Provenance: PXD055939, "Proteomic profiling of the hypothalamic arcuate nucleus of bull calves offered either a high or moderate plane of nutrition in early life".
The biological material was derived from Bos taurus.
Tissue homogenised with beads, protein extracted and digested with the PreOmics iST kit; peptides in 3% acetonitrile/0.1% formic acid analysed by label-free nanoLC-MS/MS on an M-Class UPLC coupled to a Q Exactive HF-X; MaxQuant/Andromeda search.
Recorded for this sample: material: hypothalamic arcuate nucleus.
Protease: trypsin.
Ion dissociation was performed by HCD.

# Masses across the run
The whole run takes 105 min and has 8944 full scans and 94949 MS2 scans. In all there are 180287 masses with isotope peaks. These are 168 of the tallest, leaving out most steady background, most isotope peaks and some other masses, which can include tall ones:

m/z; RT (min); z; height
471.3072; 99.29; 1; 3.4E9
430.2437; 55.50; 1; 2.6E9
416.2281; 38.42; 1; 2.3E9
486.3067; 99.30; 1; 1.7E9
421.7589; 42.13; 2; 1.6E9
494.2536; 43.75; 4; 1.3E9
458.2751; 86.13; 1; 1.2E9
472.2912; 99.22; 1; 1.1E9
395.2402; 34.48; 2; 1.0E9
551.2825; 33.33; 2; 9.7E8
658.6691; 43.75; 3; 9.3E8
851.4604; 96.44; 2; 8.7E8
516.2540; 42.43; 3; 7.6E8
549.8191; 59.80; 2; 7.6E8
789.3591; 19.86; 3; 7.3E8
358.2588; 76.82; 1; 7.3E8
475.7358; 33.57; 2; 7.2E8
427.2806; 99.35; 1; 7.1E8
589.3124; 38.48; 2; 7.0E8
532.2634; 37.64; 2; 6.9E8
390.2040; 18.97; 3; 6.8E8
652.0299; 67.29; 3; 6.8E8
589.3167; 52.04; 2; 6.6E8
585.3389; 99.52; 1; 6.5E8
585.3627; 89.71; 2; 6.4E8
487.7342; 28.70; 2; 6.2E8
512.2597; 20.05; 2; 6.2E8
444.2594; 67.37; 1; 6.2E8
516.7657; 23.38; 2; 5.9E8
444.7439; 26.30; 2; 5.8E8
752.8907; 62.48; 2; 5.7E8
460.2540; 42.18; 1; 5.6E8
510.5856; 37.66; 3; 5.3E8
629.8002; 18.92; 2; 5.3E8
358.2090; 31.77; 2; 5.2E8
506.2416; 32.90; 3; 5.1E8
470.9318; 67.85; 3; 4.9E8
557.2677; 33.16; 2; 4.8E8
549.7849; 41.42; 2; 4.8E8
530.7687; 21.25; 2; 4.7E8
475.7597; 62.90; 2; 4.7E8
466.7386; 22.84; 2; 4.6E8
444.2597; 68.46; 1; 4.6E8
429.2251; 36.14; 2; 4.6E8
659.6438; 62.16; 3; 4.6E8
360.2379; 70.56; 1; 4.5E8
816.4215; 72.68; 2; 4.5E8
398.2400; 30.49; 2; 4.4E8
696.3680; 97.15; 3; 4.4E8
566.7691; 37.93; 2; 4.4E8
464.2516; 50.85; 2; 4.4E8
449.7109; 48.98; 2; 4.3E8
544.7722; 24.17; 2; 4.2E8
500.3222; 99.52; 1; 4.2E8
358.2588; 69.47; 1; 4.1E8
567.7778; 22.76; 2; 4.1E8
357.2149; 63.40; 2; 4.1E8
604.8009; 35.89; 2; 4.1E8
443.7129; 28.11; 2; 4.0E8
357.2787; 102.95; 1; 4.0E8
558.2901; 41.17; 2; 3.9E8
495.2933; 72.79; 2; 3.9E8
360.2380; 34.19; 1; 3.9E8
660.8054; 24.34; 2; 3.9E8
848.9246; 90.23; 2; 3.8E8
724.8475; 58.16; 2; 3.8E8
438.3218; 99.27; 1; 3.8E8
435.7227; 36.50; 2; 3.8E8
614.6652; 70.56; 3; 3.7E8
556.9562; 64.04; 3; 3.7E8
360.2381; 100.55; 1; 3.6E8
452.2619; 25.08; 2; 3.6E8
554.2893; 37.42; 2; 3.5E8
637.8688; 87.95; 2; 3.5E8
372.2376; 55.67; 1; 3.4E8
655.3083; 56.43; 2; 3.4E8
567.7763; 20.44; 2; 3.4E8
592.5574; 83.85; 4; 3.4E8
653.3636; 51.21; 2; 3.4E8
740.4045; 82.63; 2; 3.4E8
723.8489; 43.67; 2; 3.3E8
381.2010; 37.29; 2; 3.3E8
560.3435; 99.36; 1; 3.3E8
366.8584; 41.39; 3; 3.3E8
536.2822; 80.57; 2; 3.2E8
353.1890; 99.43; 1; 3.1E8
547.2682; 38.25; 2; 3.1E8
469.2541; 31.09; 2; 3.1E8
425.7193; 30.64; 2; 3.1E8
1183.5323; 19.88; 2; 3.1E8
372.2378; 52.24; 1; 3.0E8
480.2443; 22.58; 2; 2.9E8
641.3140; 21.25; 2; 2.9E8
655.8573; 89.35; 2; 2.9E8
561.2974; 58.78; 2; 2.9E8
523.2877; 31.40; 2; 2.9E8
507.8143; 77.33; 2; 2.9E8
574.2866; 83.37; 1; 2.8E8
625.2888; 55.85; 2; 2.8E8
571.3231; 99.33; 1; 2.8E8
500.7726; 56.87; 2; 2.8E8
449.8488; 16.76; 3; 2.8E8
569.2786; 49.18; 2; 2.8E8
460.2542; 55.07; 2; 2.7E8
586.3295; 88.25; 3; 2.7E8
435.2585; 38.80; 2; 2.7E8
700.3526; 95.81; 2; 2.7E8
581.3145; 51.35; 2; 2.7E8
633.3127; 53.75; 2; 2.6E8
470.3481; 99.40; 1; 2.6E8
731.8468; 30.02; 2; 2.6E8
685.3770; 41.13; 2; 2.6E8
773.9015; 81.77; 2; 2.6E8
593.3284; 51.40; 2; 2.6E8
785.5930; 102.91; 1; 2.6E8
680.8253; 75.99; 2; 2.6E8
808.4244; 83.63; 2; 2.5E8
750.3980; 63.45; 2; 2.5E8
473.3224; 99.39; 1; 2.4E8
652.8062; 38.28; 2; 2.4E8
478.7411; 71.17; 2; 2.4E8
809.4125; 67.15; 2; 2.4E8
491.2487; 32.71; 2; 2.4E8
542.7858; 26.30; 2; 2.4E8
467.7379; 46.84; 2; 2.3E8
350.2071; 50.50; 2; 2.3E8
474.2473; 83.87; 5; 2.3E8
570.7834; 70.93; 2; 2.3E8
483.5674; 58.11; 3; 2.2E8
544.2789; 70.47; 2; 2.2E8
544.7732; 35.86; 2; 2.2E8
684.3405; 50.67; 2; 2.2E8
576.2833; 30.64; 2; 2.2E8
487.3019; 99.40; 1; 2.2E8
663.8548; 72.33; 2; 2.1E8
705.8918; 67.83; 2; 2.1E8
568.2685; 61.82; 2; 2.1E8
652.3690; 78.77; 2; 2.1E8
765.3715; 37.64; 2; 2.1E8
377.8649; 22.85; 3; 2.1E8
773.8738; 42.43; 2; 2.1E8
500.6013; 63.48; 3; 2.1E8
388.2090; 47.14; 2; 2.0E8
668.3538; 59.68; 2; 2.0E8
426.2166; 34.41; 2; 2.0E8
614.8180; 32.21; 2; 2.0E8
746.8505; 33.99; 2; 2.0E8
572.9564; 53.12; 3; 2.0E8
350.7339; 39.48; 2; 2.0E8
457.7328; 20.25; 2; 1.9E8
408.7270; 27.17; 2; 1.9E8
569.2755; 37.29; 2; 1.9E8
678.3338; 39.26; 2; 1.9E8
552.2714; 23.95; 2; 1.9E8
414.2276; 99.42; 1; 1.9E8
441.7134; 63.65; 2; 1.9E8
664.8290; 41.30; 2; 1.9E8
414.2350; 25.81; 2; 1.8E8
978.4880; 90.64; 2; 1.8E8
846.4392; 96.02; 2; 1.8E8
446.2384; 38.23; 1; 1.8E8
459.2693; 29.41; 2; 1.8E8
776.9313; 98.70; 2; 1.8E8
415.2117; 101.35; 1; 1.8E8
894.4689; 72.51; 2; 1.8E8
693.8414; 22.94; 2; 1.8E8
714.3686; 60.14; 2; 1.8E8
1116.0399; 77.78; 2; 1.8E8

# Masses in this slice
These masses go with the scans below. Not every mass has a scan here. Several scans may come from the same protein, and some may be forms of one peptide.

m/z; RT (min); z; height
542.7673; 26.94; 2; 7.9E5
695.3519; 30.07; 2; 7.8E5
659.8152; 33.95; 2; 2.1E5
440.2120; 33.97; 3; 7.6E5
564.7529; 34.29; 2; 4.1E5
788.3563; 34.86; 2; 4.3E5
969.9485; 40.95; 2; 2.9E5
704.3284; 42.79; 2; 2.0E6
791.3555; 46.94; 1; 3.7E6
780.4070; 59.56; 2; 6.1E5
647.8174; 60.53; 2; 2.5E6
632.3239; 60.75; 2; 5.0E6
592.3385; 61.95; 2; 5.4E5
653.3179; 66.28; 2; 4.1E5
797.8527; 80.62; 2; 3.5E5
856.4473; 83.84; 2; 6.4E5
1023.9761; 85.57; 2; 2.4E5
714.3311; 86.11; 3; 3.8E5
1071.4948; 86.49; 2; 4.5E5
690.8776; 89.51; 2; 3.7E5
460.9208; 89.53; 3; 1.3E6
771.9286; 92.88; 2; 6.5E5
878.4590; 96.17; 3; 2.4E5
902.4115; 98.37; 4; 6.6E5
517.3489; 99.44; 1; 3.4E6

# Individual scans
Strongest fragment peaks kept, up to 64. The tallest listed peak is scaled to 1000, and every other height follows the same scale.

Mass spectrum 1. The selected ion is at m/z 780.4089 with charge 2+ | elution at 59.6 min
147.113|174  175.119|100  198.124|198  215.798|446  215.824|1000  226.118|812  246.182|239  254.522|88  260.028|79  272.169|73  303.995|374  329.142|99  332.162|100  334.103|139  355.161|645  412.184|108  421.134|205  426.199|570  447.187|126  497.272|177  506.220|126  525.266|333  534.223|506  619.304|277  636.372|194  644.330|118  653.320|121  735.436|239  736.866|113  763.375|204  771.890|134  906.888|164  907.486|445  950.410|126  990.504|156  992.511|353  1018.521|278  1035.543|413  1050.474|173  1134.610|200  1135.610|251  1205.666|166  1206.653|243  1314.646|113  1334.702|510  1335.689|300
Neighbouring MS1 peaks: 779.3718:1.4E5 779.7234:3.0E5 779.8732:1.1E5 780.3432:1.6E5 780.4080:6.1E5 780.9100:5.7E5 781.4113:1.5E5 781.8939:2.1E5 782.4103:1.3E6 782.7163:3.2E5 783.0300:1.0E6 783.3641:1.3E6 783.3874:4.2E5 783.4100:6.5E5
Candidates:
1. PQEAVQGDVGSFVVK [very high, 99%]
Source protein: 2-hydroxyacyl-CoA lyase 2 (ILVBL, A6QQT9)
Ion assignments: 147.113: y_1 | 246.182: y_2 | 636.372: y_6 | 735.436: y_7 | 907.486: y_9 | 1035.543: y_10 | 1134.610: y_11 | 1205.666: y_12 | 1334.702: y_13 | 226.118: b_2 | 355.161: b_3 | 426.199: b_4 | 525.266: b_5 | 653.320: b_6 | 1314.646: b_13 | 1018.521: y_10-17 | 1050.474: b_11-18 | 198.124: a_2 | 497.272: a_5 | 771.890: p-17^2+ | 1135.610: y_11 13C

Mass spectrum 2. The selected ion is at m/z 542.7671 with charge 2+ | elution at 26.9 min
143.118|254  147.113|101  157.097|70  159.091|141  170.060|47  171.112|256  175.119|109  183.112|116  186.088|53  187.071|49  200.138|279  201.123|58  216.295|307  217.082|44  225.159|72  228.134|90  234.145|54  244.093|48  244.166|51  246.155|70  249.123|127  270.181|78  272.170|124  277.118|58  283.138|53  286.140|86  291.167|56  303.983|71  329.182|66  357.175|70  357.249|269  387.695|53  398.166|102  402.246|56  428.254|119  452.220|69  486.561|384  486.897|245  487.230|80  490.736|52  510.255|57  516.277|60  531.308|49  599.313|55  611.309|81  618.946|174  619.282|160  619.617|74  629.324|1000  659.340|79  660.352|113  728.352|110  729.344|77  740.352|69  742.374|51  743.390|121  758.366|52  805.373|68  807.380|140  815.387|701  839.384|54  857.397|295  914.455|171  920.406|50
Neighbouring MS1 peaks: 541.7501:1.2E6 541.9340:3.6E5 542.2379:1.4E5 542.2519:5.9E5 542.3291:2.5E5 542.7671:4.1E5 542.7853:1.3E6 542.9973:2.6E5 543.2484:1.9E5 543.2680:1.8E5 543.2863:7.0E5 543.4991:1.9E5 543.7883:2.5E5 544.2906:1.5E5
Candidates:
1. NLEESLHDK [high, 90%]
Source protein: PTPRF interacting protein alpha 2 (PPFIA2, A0AAA9TVS1)
Ion assignments: 147.113: y_1 | 599.313: y_5 | 728.352: y_6 | 857.397: y_7 | 228.134: b_2 | 357.175: b_3 | 839.384: y_7-18 | 920.406: b_8-18 | 200.138: a_2 | 329.182: a_3

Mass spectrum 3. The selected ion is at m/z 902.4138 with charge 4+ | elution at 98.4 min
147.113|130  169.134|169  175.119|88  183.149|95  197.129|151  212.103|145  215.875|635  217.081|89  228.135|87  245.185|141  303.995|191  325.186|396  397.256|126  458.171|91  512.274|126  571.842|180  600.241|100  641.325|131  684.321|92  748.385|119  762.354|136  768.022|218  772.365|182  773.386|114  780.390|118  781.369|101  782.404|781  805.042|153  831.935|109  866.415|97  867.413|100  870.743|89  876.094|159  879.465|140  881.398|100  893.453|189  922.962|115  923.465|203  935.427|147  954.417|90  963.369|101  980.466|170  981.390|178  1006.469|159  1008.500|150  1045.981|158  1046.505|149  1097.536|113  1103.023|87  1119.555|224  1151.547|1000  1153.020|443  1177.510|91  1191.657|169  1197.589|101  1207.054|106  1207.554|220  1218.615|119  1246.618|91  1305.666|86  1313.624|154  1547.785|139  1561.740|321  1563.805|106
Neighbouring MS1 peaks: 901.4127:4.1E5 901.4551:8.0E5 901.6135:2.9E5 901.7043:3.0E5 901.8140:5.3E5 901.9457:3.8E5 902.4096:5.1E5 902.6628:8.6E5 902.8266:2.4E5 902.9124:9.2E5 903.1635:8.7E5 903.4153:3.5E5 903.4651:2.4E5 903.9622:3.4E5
Candidates:
1. SSTSSWSEEPVQPNMDISTGHMVLAYMEDHLK [very high, 99%]
Source protein: Protein tyrosine phosphatase receptor type N2 (PTPRN2, F1MDF8)
Ion assignments: 147.113: y_1 | 397.256: y_3 | 512.274: y_4 | 641.325: y_5 | 772.365: y_6 | 935.427: y_7 | 1006.469: y_8 | 1119.555: y_9 | 1218.615: y_10 | 866.415: y_15^2+ | 922.962: y_16^2+ | 980.466: y_17^2+ | 1045.981: y_18^2+ | 1103.023: y_19^2+ | 1151.547: y_20^2+ | 768.022: y_20^3+ | 1313.624: y_23^2+ | 876.094: y_23^3+ | 981.390: b_9 | 1177.510: b_11 | 1207.054: y_21-17^2+ | 963.369: b_9-18 | 325.186: int PVQ | 458.171: int PNMD | 923.465: y_16^2+ 13C | 1207.554: y_21-17^2+ 13C

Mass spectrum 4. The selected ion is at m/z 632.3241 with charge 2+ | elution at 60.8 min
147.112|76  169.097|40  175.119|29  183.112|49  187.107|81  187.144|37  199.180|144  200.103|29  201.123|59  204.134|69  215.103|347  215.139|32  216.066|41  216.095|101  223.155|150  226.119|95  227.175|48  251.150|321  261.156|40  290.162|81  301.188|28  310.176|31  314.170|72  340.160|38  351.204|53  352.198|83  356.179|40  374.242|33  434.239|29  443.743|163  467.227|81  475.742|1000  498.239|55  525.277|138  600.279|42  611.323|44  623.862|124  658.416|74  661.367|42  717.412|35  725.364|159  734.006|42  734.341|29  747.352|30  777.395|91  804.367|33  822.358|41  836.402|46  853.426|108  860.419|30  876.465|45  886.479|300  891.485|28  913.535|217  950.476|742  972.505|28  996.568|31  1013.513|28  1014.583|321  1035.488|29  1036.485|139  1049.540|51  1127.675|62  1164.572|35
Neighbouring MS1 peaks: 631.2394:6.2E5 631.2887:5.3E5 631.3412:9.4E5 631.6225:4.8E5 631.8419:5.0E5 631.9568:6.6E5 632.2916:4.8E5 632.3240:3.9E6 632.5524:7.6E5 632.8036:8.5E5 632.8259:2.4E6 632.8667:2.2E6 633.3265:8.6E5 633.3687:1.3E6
Candidates:
1. VDVPQNLM(+15.99)FGK [very high, 99%]
Source protein: CD166 antigen (ALCAM, Q9BH13)
Ion assignments: 147.112: y_1 | 204.134: y_2 | 351.204: y_3 | 498.239: y_4 | 611.323: y_5 | 725.364: y_6 | 853.426: y_7 | 950.476: y_8 | 475.742: y_8^2+ | 1049.540: y_9 | 525.277: y_9^2+ | 1164.572: y_10 | 215.103: b_2 | 314.170: b_3 | 434.239: y_4-64 | 661.367: y_6-64 | 836.402: y_7-17 | 886.479: y_8-64 | 443.743: y_8-64^2+ | 467.227: y_8-17^2+ | 187.107: a_2 | 226.119: int PQ | 340.160: int PQN | 600.279: int PQNLM(+15.99) | 747.352: int PQNLM(+15.99)F
Likely also present: HLTPVTLELGGK, 2+, precursor 632.87. Ions: 251.150: b_2 | 261.156: y_3 | 352.198: b_3 | 374.242: y_4 | 717.412: y_7 | 913.535: y_9 | 1014.583: y_10

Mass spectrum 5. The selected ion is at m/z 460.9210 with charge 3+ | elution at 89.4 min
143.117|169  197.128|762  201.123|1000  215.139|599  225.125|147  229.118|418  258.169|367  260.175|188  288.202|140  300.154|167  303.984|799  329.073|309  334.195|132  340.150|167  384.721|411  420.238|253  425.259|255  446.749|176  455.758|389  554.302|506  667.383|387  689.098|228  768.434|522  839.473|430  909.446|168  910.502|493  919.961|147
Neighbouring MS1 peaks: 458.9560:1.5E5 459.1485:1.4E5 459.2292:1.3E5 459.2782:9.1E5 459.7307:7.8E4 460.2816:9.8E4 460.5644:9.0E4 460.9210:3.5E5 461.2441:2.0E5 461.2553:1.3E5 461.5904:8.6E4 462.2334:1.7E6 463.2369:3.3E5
Candidates:
1. EIDIAATLEHLR [very high, 99%]
Source protein: Protein tyrosine phosphatase receptor type N2 (PTPRN2, F1MDF8)
Ion assignments: 288.202: y_2 | 425.259: y_3 | 554.302: y_4 | 667.383: y_5 | 334.195: y_5^2+ | 768.434: y_6 | 384.721: y_6^2+ | 839.473: y_7 | 420.238: y_7^2+ | 910.502: y_8 | 455.758: y_8^2+ | 446.749: y_8-18^2+ | 225.125: b_2-18 | 340.150: b_3-18 | 215.139: a_2 | 201.123: int ID-28 | 229.118: int ID | 300.154: int DIA

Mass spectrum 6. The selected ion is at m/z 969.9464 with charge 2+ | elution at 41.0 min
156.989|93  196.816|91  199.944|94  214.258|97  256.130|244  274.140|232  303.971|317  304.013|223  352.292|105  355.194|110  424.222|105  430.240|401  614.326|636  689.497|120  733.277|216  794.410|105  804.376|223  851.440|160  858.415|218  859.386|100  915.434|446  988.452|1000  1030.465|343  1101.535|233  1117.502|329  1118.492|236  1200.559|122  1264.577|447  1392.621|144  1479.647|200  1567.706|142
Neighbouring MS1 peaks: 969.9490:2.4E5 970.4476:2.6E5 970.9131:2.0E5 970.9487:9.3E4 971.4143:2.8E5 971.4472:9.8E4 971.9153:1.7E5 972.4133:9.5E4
Candidates:
1. VSSVSSQFSDGPM(+15.99)PSPSAR [very high, 99%]
Source protein: Protein tyrosine phosphatase receptor type N2 (PTPRN2, F1MDF8)
Ion assignments: 430.240: y_4 | 614.326: y_6 | 858.415: y_8 | 915.434: y_9 | 1030.465: y_10 | 1117.502: y_11 | 1264.577: y_12 | 1392.621: y_13 | 1479.647: y_14 | 274.140: b_3 | 851.440: y_9-64 | 1200.559: y_12-64 | 256.130: b_3-18 | 355.194: b_4-18

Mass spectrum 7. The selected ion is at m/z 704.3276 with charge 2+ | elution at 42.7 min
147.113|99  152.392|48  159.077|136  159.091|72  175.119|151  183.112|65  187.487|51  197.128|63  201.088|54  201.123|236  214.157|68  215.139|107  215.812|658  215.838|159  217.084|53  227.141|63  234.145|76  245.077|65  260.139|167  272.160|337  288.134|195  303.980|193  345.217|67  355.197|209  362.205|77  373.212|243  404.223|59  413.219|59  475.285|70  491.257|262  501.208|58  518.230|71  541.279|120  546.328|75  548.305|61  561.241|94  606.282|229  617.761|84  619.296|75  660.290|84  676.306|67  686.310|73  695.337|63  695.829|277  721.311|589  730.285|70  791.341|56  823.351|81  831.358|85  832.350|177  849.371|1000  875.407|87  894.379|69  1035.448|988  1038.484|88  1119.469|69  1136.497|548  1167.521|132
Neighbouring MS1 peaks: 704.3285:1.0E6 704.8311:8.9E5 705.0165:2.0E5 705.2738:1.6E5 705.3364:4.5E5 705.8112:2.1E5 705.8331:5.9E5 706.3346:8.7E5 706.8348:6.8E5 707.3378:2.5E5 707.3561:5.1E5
Candidates:
1. TGLTWQDDSTQR [very high, 99%]
Source protein: Protein tyrosine phosphatase receptor type N2 (PTPRN2, F1MDF8)
Ion assignments: 175.119: y_1 | 404.223: y_3 | 491.257: y_4 | 606.282: y_5 | 721.311: y_6 | 849.371: y_7 | 1035.448: y_8 | 518.230: y_8^2+ | 1136.497: y_9 | 159.077: b_2 | 272.160: b_3 | 373.212: b_4 | 831.358: y_7-18 | 832.350: y_7-17 | 1119.469: y_9-17 | 355.197: b_4-18 | 541.279: b_5-18 | 197.128: int LT-18 | 215.139: int LT | 260.139: int TW-28 | 288.134: int TW | 159.091: imm W

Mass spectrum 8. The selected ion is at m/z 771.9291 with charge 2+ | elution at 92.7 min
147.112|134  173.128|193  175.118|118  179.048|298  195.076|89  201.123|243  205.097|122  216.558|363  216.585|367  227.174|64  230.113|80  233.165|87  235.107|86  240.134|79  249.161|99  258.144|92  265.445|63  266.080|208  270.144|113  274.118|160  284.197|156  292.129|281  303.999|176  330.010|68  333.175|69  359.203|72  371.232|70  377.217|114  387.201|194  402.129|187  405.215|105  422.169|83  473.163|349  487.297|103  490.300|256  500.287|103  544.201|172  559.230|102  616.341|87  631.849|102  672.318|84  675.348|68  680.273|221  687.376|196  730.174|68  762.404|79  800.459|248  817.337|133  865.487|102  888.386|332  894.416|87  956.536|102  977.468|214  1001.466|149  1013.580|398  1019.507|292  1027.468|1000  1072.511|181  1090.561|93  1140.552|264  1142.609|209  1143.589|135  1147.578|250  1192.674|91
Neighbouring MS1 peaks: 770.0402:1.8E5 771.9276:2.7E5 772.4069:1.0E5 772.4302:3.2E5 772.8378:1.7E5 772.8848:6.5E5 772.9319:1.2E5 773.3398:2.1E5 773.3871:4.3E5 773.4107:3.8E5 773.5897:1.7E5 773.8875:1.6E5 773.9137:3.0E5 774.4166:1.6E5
Candidates:
1. SLSLEGGVLAEALQR [very high, 99%]
Source protein: Protein tyrosine phosphatase receptor type N2 (PTPRN2, F1MDF8)
Ion assignments: 175.118: y_1 | 487.297: y_4 | 616.341: y_5 | 687.376: y_6 | 800.459: y_7 | 1013.580: y_10 | 1142.609: y_11 | 201.123: b_2 | 270.144: b_3-18 | 173.128: a_2
Likely also present: FGSLLPIHPVMSSC(+57.02), 2+, precursor 772.88. Ions: 179.048: y_1 | 205.097: b_2 | 266.080: y_2 | 292.129: b_3 | 405.215: b_4 | 680.273: y_6 | 865.487: b_8 | 1027.468: y_9 | 1140.552: y_10

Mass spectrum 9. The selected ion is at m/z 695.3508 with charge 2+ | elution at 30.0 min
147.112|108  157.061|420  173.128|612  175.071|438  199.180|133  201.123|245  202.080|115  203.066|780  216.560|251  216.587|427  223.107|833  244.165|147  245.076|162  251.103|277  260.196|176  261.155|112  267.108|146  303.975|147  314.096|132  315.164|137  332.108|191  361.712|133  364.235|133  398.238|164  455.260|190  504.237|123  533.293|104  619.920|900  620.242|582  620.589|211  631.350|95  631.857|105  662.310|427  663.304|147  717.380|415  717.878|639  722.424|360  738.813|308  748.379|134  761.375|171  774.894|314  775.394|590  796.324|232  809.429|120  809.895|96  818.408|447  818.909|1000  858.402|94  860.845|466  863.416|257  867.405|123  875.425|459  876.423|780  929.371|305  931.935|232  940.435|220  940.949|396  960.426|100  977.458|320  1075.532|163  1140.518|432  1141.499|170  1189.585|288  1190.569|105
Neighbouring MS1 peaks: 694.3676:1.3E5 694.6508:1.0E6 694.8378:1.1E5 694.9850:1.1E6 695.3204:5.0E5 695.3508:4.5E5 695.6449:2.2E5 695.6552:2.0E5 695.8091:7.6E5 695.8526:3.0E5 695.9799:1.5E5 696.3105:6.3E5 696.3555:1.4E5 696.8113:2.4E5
Candidates:
1. TVNSLNVSANENK [very high, 99%]
Source protein: a variant or close relative of CD166 antigen (ALCAM, Q9BH13)
Ion assignments: 147.112: y_1 | 261.155: y_2 | 504.237: y_4 | 662.310: y_6 | 761.375: y_7 | 875.425: y_8 | 1075.532: y_10 | 1189.585: y_11 | 201.123: b_2 | 315.164: b_3 | 858.402: y_8-17 | 173.128: a_2

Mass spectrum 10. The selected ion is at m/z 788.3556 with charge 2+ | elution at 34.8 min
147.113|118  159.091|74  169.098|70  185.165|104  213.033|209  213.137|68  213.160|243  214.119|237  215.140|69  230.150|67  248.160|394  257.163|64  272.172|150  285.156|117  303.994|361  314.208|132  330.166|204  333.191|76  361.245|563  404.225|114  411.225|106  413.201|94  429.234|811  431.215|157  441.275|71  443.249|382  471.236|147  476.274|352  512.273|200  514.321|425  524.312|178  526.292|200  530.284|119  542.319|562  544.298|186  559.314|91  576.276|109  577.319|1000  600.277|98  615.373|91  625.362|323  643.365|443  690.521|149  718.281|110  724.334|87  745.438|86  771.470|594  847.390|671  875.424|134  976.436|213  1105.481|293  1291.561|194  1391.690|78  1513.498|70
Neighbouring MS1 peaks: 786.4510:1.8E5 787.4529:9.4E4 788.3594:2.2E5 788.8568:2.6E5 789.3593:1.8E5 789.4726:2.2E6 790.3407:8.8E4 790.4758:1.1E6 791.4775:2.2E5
Candidates:
1. AAAAWEEPSSGN(+0.98)GTAR [high, 85%]
Source protein: Protein RCC2 (RCC2, A6QL85)
Ion assignments: 404.225: y_4 | 576.276: y_6 | 847.390: y_9 | 976.436: y_10 | 1105.481: y_11 | 1291.561: y_12 | 214.119: b_3 | 285.156: b_4 | 471.236: b_5 | 600.277: b_6 | 257.163: a_4 | 159.091: imm W

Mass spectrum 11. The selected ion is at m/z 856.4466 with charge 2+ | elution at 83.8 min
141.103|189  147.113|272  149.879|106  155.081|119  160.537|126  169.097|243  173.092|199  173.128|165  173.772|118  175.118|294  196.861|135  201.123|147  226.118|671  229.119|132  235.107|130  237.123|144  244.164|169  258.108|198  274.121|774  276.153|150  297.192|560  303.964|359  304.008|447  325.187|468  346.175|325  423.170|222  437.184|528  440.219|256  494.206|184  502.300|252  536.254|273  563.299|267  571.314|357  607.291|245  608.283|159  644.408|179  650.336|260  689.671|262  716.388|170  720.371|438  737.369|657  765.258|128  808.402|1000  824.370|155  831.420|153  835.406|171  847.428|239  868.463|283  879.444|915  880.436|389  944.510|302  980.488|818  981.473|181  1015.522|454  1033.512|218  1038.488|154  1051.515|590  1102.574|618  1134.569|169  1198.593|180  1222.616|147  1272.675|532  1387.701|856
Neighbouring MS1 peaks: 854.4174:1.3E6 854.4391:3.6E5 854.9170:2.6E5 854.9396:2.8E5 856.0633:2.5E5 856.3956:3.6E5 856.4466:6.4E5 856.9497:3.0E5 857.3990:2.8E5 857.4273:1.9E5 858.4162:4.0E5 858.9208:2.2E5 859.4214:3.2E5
Candidates:
1. PAGVDGLSALDVDEVVR [very high, 99%]
Source protein: Protein tyrosine phosphatase receptor type N2 (PTPRN2, F1MDF8)
Ion assignments: 175.118: y_1 | 502.300: y_4 | 716.388: y_6 | 831.420: y_7 | 944.510: y_8 | 1102.574: y_10 | 1272.675: y_12 | 1387.701: y_13 | 169.097: b_2 | 226.118: b_3 | 325.187: b_4 | 440.219: b_5 | 141.103: a_2 | 297.192: a_4 | 847.428: p-18^2+

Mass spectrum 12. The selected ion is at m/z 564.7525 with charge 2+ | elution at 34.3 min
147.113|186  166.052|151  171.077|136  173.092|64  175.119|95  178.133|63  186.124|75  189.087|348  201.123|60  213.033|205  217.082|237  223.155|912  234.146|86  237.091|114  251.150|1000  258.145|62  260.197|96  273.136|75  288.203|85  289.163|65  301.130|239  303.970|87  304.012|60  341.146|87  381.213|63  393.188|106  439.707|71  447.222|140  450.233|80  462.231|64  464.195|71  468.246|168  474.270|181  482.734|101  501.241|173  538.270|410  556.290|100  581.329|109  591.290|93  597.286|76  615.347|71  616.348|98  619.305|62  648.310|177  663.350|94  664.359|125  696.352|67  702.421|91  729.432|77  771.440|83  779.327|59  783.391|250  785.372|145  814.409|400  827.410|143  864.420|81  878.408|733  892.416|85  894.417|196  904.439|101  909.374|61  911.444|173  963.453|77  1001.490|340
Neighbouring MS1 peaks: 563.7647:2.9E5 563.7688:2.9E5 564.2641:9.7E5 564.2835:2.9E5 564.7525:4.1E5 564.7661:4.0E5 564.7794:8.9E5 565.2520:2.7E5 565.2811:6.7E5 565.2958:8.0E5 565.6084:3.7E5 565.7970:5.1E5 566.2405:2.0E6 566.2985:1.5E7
Candidates:
1. TDFRDGSIAM(+15.99) [high, 90%]
Source protein: 2-hydroxyacyl-CoA lyase 2 (ILVBL, A6QQT9)
Ion assignments: 166.052: y_1 | 237.091: y_2 | 217.082: b_2 | 779.327: b_7 | 892.416: b_8 | 963.453: b_9 | 173.092: y_2-64 | 894.417: y_8-18 | 189.087: a_2 | 864.420: a_8

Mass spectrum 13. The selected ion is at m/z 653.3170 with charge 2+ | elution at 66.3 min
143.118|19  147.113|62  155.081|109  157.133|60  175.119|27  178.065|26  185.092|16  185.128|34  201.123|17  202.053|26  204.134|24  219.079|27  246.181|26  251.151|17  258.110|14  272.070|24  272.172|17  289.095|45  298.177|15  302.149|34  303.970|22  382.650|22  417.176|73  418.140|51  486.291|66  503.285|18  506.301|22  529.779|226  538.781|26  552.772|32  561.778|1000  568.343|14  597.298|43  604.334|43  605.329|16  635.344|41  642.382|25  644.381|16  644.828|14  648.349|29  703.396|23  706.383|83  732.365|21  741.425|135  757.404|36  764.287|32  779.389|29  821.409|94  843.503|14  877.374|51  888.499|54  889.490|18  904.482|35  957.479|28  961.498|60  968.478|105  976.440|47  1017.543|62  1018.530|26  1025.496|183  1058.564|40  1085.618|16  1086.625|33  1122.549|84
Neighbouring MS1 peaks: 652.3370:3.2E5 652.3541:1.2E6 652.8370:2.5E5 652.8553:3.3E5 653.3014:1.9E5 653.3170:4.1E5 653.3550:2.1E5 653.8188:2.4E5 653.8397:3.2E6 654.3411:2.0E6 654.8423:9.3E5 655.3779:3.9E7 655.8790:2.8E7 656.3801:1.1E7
Candidates:
1. C(+57.02)QEFPAVDALR [high, 90%]
Source protein: Protein tyrosine phosphatase receptor type N2 (PTPRN2, F1MDF8)
Ion assignments: 175.119: y_1 | 644.381: y_6 | 741.425: y_7 | 888.499: y_8 | 1017.543: y_9 | 289.095: b_2 | 418.140: b_3 | 272.070: b_2-17

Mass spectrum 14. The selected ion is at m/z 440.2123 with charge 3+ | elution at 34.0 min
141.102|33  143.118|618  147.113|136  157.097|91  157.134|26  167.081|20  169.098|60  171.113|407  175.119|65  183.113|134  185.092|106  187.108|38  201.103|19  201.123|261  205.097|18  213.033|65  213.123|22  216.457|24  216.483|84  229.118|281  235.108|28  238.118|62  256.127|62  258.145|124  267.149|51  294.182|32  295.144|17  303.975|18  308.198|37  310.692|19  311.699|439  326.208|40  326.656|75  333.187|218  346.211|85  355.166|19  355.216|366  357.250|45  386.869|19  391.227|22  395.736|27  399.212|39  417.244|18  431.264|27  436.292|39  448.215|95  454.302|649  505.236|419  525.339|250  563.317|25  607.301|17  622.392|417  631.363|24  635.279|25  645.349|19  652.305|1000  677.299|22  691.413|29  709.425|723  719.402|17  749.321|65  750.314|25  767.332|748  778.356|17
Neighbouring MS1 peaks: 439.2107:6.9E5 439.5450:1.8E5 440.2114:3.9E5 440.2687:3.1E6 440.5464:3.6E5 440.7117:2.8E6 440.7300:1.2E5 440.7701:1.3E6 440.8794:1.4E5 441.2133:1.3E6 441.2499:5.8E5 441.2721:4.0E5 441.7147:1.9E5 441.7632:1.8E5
Candidates:
1. C(+57.02)PAVLTYDHSR [high, 90%]
Source protein: Protein tyrosine phosphatase receptor type N2 (PTPRN2, F1MDF8)
Ion assignments: 175.119: y_1 | 399.212: y_3 | 677.299: y_5 | 778.356: y_6 | 386.869: y_10^3+
Likely also present: IDFGDSAR, 2+, precursor 440.71. Ions: 229.118: b_2 | 333.187: y_3 | 448.215: y_4 | 505.236: y_5 | 652.305: y_6 | 767.332: y_7

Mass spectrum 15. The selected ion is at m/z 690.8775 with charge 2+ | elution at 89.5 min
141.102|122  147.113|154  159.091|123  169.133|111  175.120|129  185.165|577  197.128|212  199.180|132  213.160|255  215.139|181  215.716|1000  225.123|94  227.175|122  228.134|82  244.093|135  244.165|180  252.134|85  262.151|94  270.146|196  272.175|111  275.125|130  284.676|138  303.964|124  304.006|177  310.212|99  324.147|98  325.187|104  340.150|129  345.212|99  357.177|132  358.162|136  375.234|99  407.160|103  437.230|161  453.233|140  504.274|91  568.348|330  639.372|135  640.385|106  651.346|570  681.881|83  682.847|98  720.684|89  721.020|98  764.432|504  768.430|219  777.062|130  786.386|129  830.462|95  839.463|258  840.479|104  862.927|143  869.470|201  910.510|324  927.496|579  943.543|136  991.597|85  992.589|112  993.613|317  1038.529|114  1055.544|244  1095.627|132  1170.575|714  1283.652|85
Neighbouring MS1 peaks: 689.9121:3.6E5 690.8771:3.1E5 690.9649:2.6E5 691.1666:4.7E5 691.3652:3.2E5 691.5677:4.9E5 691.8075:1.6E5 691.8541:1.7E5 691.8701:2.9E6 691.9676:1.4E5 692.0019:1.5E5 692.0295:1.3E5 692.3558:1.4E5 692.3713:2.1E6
Same neutral mass as scan 5, at another charge and at about the same time. Shared peaks include scan 5's y_6, y_7 and y_8.
Candidates:
1. EIDIAATLEHLR [high, 90%]
Source protein: Protein tyrosine phosphatase receptor type N2 (PTPRN2, F1MDF8)
Ion assignments: 175.120: y_1 | 768.430: y_6 | 839.463: y_7 | 910.510: y_8 | 358.162: b_3 | 225.123: b_2-18 | 340.150: b_3-18 | 453.233: b_4-18 | 215.139: a_2 | 681.881: p-18^2+
Likely also present: VLDQYIFELSR, 2+, precursor 691.87. Ions: 213.160: b_2 | 262.151: y_2 | 375.234: y_3 | 504.274: y_4 | 651.346: y_5 | 764.432: y_6 | 927.496: y_7 | 1055.544: y_8 | 1170.575: y_9

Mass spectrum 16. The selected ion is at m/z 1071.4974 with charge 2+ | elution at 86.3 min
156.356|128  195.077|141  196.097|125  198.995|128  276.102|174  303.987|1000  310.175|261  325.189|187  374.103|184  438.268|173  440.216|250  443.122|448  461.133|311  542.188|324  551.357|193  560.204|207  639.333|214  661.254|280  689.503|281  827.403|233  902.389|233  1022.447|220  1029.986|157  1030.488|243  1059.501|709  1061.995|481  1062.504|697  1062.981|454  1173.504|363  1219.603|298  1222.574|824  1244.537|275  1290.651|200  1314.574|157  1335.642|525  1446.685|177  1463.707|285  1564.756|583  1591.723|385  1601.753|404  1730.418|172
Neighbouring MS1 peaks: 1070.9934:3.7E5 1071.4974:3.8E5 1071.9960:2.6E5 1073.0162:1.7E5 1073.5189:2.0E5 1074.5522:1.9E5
Candidates:
1. QM(+15.99)DSVTQLYTMTSSLEYK selected as M+1 [very high, 99%]
Source protein: CD166 antigen (ALCAM, Q9BH13)
Ion assignments: 310.175: y_2 | 639.333: y_5 | 827.403: y_7 | 1059.501: y_9 | 1222.574: y_10 | 1335.642: y_11 | 1463.707: y_12 | 1564.756: y_13 | 276.102: b_2 | 1314.574: b_11 | 1446.685: y_12-17 | 374.103: b_3-17 | 461.133: b_4-17 | 560.204: b_5-17 | 661.254: b_6-17 | 902.389: b_8-17 | 1061.995: p-18^2+ | 1062.504: p-18^2+ 13C

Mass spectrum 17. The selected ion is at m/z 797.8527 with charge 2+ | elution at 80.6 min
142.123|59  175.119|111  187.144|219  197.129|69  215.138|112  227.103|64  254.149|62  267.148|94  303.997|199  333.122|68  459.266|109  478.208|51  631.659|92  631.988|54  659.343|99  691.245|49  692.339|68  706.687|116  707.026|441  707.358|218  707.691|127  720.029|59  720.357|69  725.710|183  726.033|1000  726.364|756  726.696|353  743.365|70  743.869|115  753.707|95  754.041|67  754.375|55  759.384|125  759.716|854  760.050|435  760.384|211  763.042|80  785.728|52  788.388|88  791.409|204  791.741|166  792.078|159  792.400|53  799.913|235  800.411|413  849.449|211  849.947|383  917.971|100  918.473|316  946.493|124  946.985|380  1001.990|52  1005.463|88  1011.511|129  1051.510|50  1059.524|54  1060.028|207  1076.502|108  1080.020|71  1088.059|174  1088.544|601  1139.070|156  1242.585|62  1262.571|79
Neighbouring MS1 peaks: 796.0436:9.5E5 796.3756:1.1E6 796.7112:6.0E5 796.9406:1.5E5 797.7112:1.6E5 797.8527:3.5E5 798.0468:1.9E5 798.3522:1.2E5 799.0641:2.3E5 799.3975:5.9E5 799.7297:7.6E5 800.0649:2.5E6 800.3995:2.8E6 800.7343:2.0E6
Candidates:
1. GQM(+15.99)WASDWAEELR [high, 90%]
Source protein: 2-hydroxyacyl-CoA lyase 2 (ILVBL, A6QQT9)
Ion assignments: 175.119: y_1 | 1005.463: y_8 | 1076.502: y_9 | 1262.571: y_10 | 333.122: b_3

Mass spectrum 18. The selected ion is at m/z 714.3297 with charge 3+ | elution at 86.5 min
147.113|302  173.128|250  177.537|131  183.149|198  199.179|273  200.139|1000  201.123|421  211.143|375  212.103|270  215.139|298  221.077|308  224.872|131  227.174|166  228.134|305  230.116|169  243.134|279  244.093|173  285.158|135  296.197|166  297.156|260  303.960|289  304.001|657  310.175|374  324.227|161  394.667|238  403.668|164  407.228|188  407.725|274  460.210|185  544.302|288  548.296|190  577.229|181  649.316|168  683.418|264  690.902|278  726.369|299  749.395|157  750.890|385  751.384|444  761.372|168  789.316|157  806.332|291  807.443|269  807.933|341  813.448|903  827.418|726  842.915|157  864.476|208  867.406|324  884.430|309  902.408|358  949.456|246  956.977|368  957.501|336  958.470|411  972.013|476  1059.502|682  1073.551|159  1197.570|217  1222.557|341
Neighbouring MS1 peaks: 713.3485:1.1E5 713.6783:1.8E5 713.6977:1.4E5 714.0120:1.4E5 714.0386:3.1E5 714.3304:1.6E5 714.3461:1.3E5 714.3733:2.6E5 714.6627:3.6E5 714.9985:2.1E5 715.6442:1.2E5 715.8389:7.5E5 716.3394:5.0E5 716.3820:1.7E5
Candidates:
1. QM(+15.99)DSVTQLYTMTSSLEYK [very high, 99%]
Source protein: CD166 antigen (ALCAM, Q9BH13)
Ion assignments: 147.113: y_1 | 310.175: y_2 | 726.369: y_6 | 827.418: y_7 | 958.470: y_8 | 1059.502: y_9 | 1222.557: y_10 | 577.229: b_5 | 806.332: b_7 | 867.406: y_15-17^2+ | 212.103: b_2-64 | 789.316: b_7-17 | 902.408: b_8-17

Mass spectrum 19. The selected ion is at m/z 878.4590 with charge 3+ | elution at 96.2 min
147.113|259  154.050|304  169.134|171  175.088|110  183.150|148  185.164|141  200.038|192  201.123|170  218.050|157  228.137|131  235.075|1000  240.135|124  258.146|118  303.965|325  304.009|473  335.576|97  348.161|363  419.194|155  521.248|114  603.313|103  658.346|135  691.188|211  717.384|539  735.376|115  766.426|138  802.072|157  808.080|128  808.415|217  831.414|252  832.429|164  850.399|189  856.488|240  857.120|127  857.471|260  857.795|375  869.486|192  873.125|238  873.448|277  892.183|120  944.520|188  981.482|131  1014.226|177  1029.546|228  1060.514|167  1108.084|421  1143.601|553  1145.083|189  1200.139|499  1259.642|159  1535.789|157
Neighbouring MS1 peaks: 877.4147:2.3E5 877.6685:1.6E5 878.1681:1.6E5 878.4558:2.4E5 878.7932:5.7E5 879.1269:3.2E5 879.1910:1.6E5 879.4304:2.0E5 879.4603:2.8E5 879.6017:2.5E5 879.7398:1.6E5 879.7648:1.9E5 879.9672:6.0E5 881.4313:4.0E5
Candidates:
1. SM(+15.99)IASAAITVHYLDLSLNPSGEVTK [high, 90%]
Source protein: CD166 antigen (ALCAM, Q9BH13)
Ion assignments: 147.113: y_1 | 717.384: y_7 | 831.414: y_8 | 944.520: y_9 | 1259.642: y_12 | 1535.789: y_14 | 1108.084: y_21^2+ | 1143.601: y_22^2+ | 1200.139: y_23^2+ | 235.075: b_2 | 348.161: b_3 | 419.194: b_4 | 258.146: y_5-18^2+ | 857.120: p-64^3+ | 201.123: int TV

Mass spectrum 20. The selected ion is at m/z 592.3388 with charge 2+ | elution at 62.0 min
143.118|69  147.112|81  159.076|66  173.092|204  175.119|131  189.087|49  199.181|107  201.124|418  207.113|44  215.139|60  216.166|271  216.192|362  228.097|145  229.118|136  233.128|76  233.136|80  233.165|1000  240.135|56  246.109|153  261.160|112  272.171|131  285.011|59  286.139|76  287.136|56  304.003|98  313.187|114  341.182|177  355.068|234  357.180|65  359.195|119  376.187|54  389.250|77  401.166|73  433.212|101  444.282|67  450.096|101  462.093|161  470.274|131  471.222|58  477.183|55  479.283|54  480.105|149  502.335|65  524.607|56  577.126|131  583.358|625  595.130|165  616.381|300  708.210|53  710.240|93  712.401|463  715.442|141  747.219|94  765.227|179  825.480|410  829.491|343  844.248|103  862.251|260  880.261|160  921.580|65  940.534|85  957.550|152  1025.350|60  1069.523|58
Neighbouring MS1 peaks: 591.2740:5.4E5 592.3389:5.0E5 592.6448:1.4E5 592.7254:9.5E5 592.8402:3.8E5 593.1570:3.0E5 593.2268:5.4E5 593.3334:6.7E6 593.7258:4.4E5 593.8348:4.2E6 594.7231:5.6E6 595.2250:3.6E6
Candidates:
1. TGSLIEPTIPR [very high, 99%]
Source protein: PTPRF interacting protein alpha 2 (PPFIA2, A0AAA9TVS1)
Ion assignments: 175.119: y_1 | 272.171: y_2 | 583.358: y_5 | 712.401: y_6 | 825.480: y_7 | 159.076: b_2 | 246.109: b_3 | 359.195: b_4 | 228.097: b_3-18 | 341.182: b_4-18
Likely also present: DLQNVNITLR, 2+, precursor 593.33. Ions: 229.118: b_2 | 357.180: b_3 | 389.250: y_3 | 471.222: b_4 | 502.335: y_4 | 616.381: y_5 | 715.442: y_6 | 829.491: y_7 | 957.550: y_8

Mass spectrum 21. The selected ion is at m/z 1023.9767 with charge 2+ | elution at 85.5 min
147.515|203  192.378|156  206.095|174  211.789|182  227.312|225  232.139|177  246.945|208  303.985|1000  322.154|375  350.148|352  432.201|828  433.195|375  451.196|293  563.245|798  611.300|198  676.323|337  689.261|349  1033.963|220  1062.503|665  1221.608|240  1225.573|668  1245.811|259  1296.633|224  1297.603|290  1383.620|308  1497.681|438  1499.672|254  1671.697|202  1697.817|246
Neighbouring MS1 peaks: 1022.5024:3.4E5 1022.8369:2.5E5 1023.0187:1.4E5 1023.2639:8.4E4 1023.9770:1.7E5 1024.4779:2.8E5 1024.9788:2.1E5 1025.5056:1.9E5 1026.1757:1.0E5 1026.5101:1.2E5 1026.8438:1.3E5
Candidates:
1. WYTVNSAYGDTIIMPC(+57.02)R [very high, 99%]
Source protein: CD166 antigen (ALCAM, Q9BH13)
Ion assignments: 432.201: y_3 | 563.245: y_4 | 676.323: y_5 | 1062.503: y_9 | 1225.573: y_10 | 1383.620: y_12 | 1497.681: y_13 | 1697.817: y_15 | 350.148: b_2 | 451.196: b_3 | 322.154: a_2

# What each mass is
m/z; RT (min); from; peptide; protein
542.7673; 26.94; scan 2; NLEESLHDK; PPFIA2
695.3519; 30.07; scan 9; TVNSLNVSANENK; a variant or close relative of ALCAM
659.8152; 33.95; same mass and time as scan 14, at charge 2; C(+57.02)PAVLTYDHSR; PTPRN2
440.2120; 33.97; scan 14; C(+57.02)PAVLTYDHSR; PTPRN2
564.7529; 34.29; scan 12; TDFRDGSIAM(+15.99); ILVBL
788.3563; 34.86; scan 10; AAAAWEEPSSGN(+0.98)GTAR; RCC2
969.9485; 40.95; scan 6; VSSVSSQFSDGPM(+15.99)PSPSAR; PTPRN2
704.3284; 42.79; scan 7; TGLTWQDDSTQR; PTPRN2
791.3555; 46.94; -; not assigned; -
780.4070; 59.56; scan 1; PQEAVQGDVGSFVVK; ILVBL
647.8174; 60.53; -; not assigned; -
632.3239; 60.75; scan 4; VDVPQNLM(+15.99)FGK; ALCAM
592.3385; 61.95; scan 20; TGSLIEPTIPR; PPFIA2
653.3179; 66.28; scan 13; C(+57.02)QEFPAVDALR; PTPRN2
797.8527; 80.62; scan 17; GQM(+15.99)WASDWAEELR; ILVBL
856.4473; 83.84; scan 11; PAGVDGLSALDVDEVVR; PTPRN2
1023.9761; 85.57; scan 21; WYTVNSAYGDTIIMPC(+57.02)R; ALCAM
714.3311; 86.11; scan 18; QM(+15.99)DSVTQLYTMTSSLEYK; ALCAM
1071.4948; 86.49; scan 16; QM(+15.99)DSVTQLYTMTSSLEYK selected as M+1; ALCAM
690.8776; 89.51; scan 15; EIDIAATLEHLR; PTPRN2
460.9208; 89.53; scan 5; EIDIAATLEHLR; PTPRN2
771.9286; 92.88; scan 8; SLSLEGGVLAEALQR; PTPRN2
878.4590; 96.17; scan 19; SM(+15.99)IASAAITVHYLDLSLNPSGEVTK; ALCAM
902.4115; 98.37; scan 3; SSTSSWSEEPVQPNMDISTGHMVLAYMEDHLK; PTPRN2
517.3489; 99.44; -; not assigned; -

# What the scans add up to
- Scans 1, 12 and 17: 3 peptides of 2-hydroxyacyl-CoA lyase 2 (ILVBL, A6QQT9). These scans cover residues 390-404, 411-423 and 623-632 of its 632 residues.
- Scans 2 and 20: 2 peptides of PTPRF interacting protein alpha 2 (PPFIA2, A0AAA9TVS1). These scans cover residues 507-515 and 536-546 of its 1247 residues.
- Scans 3, 5, 6, 7, 8, 11, 13, 14 and 15: 8 peptides of Protein tyrosine phosphatase receptor type N2 (PTPRN2, F1MDF8). These scans cover residues 60-70, 91-102, 137-151, 314-330, 673-723, 759-769 and 954-965 of its 998 residues.
- Scans 4, 9, 16, 18, 19 and 21: 5 peptides of CD166 antigen (ALCAM, Q9BH13) or of its close relatives.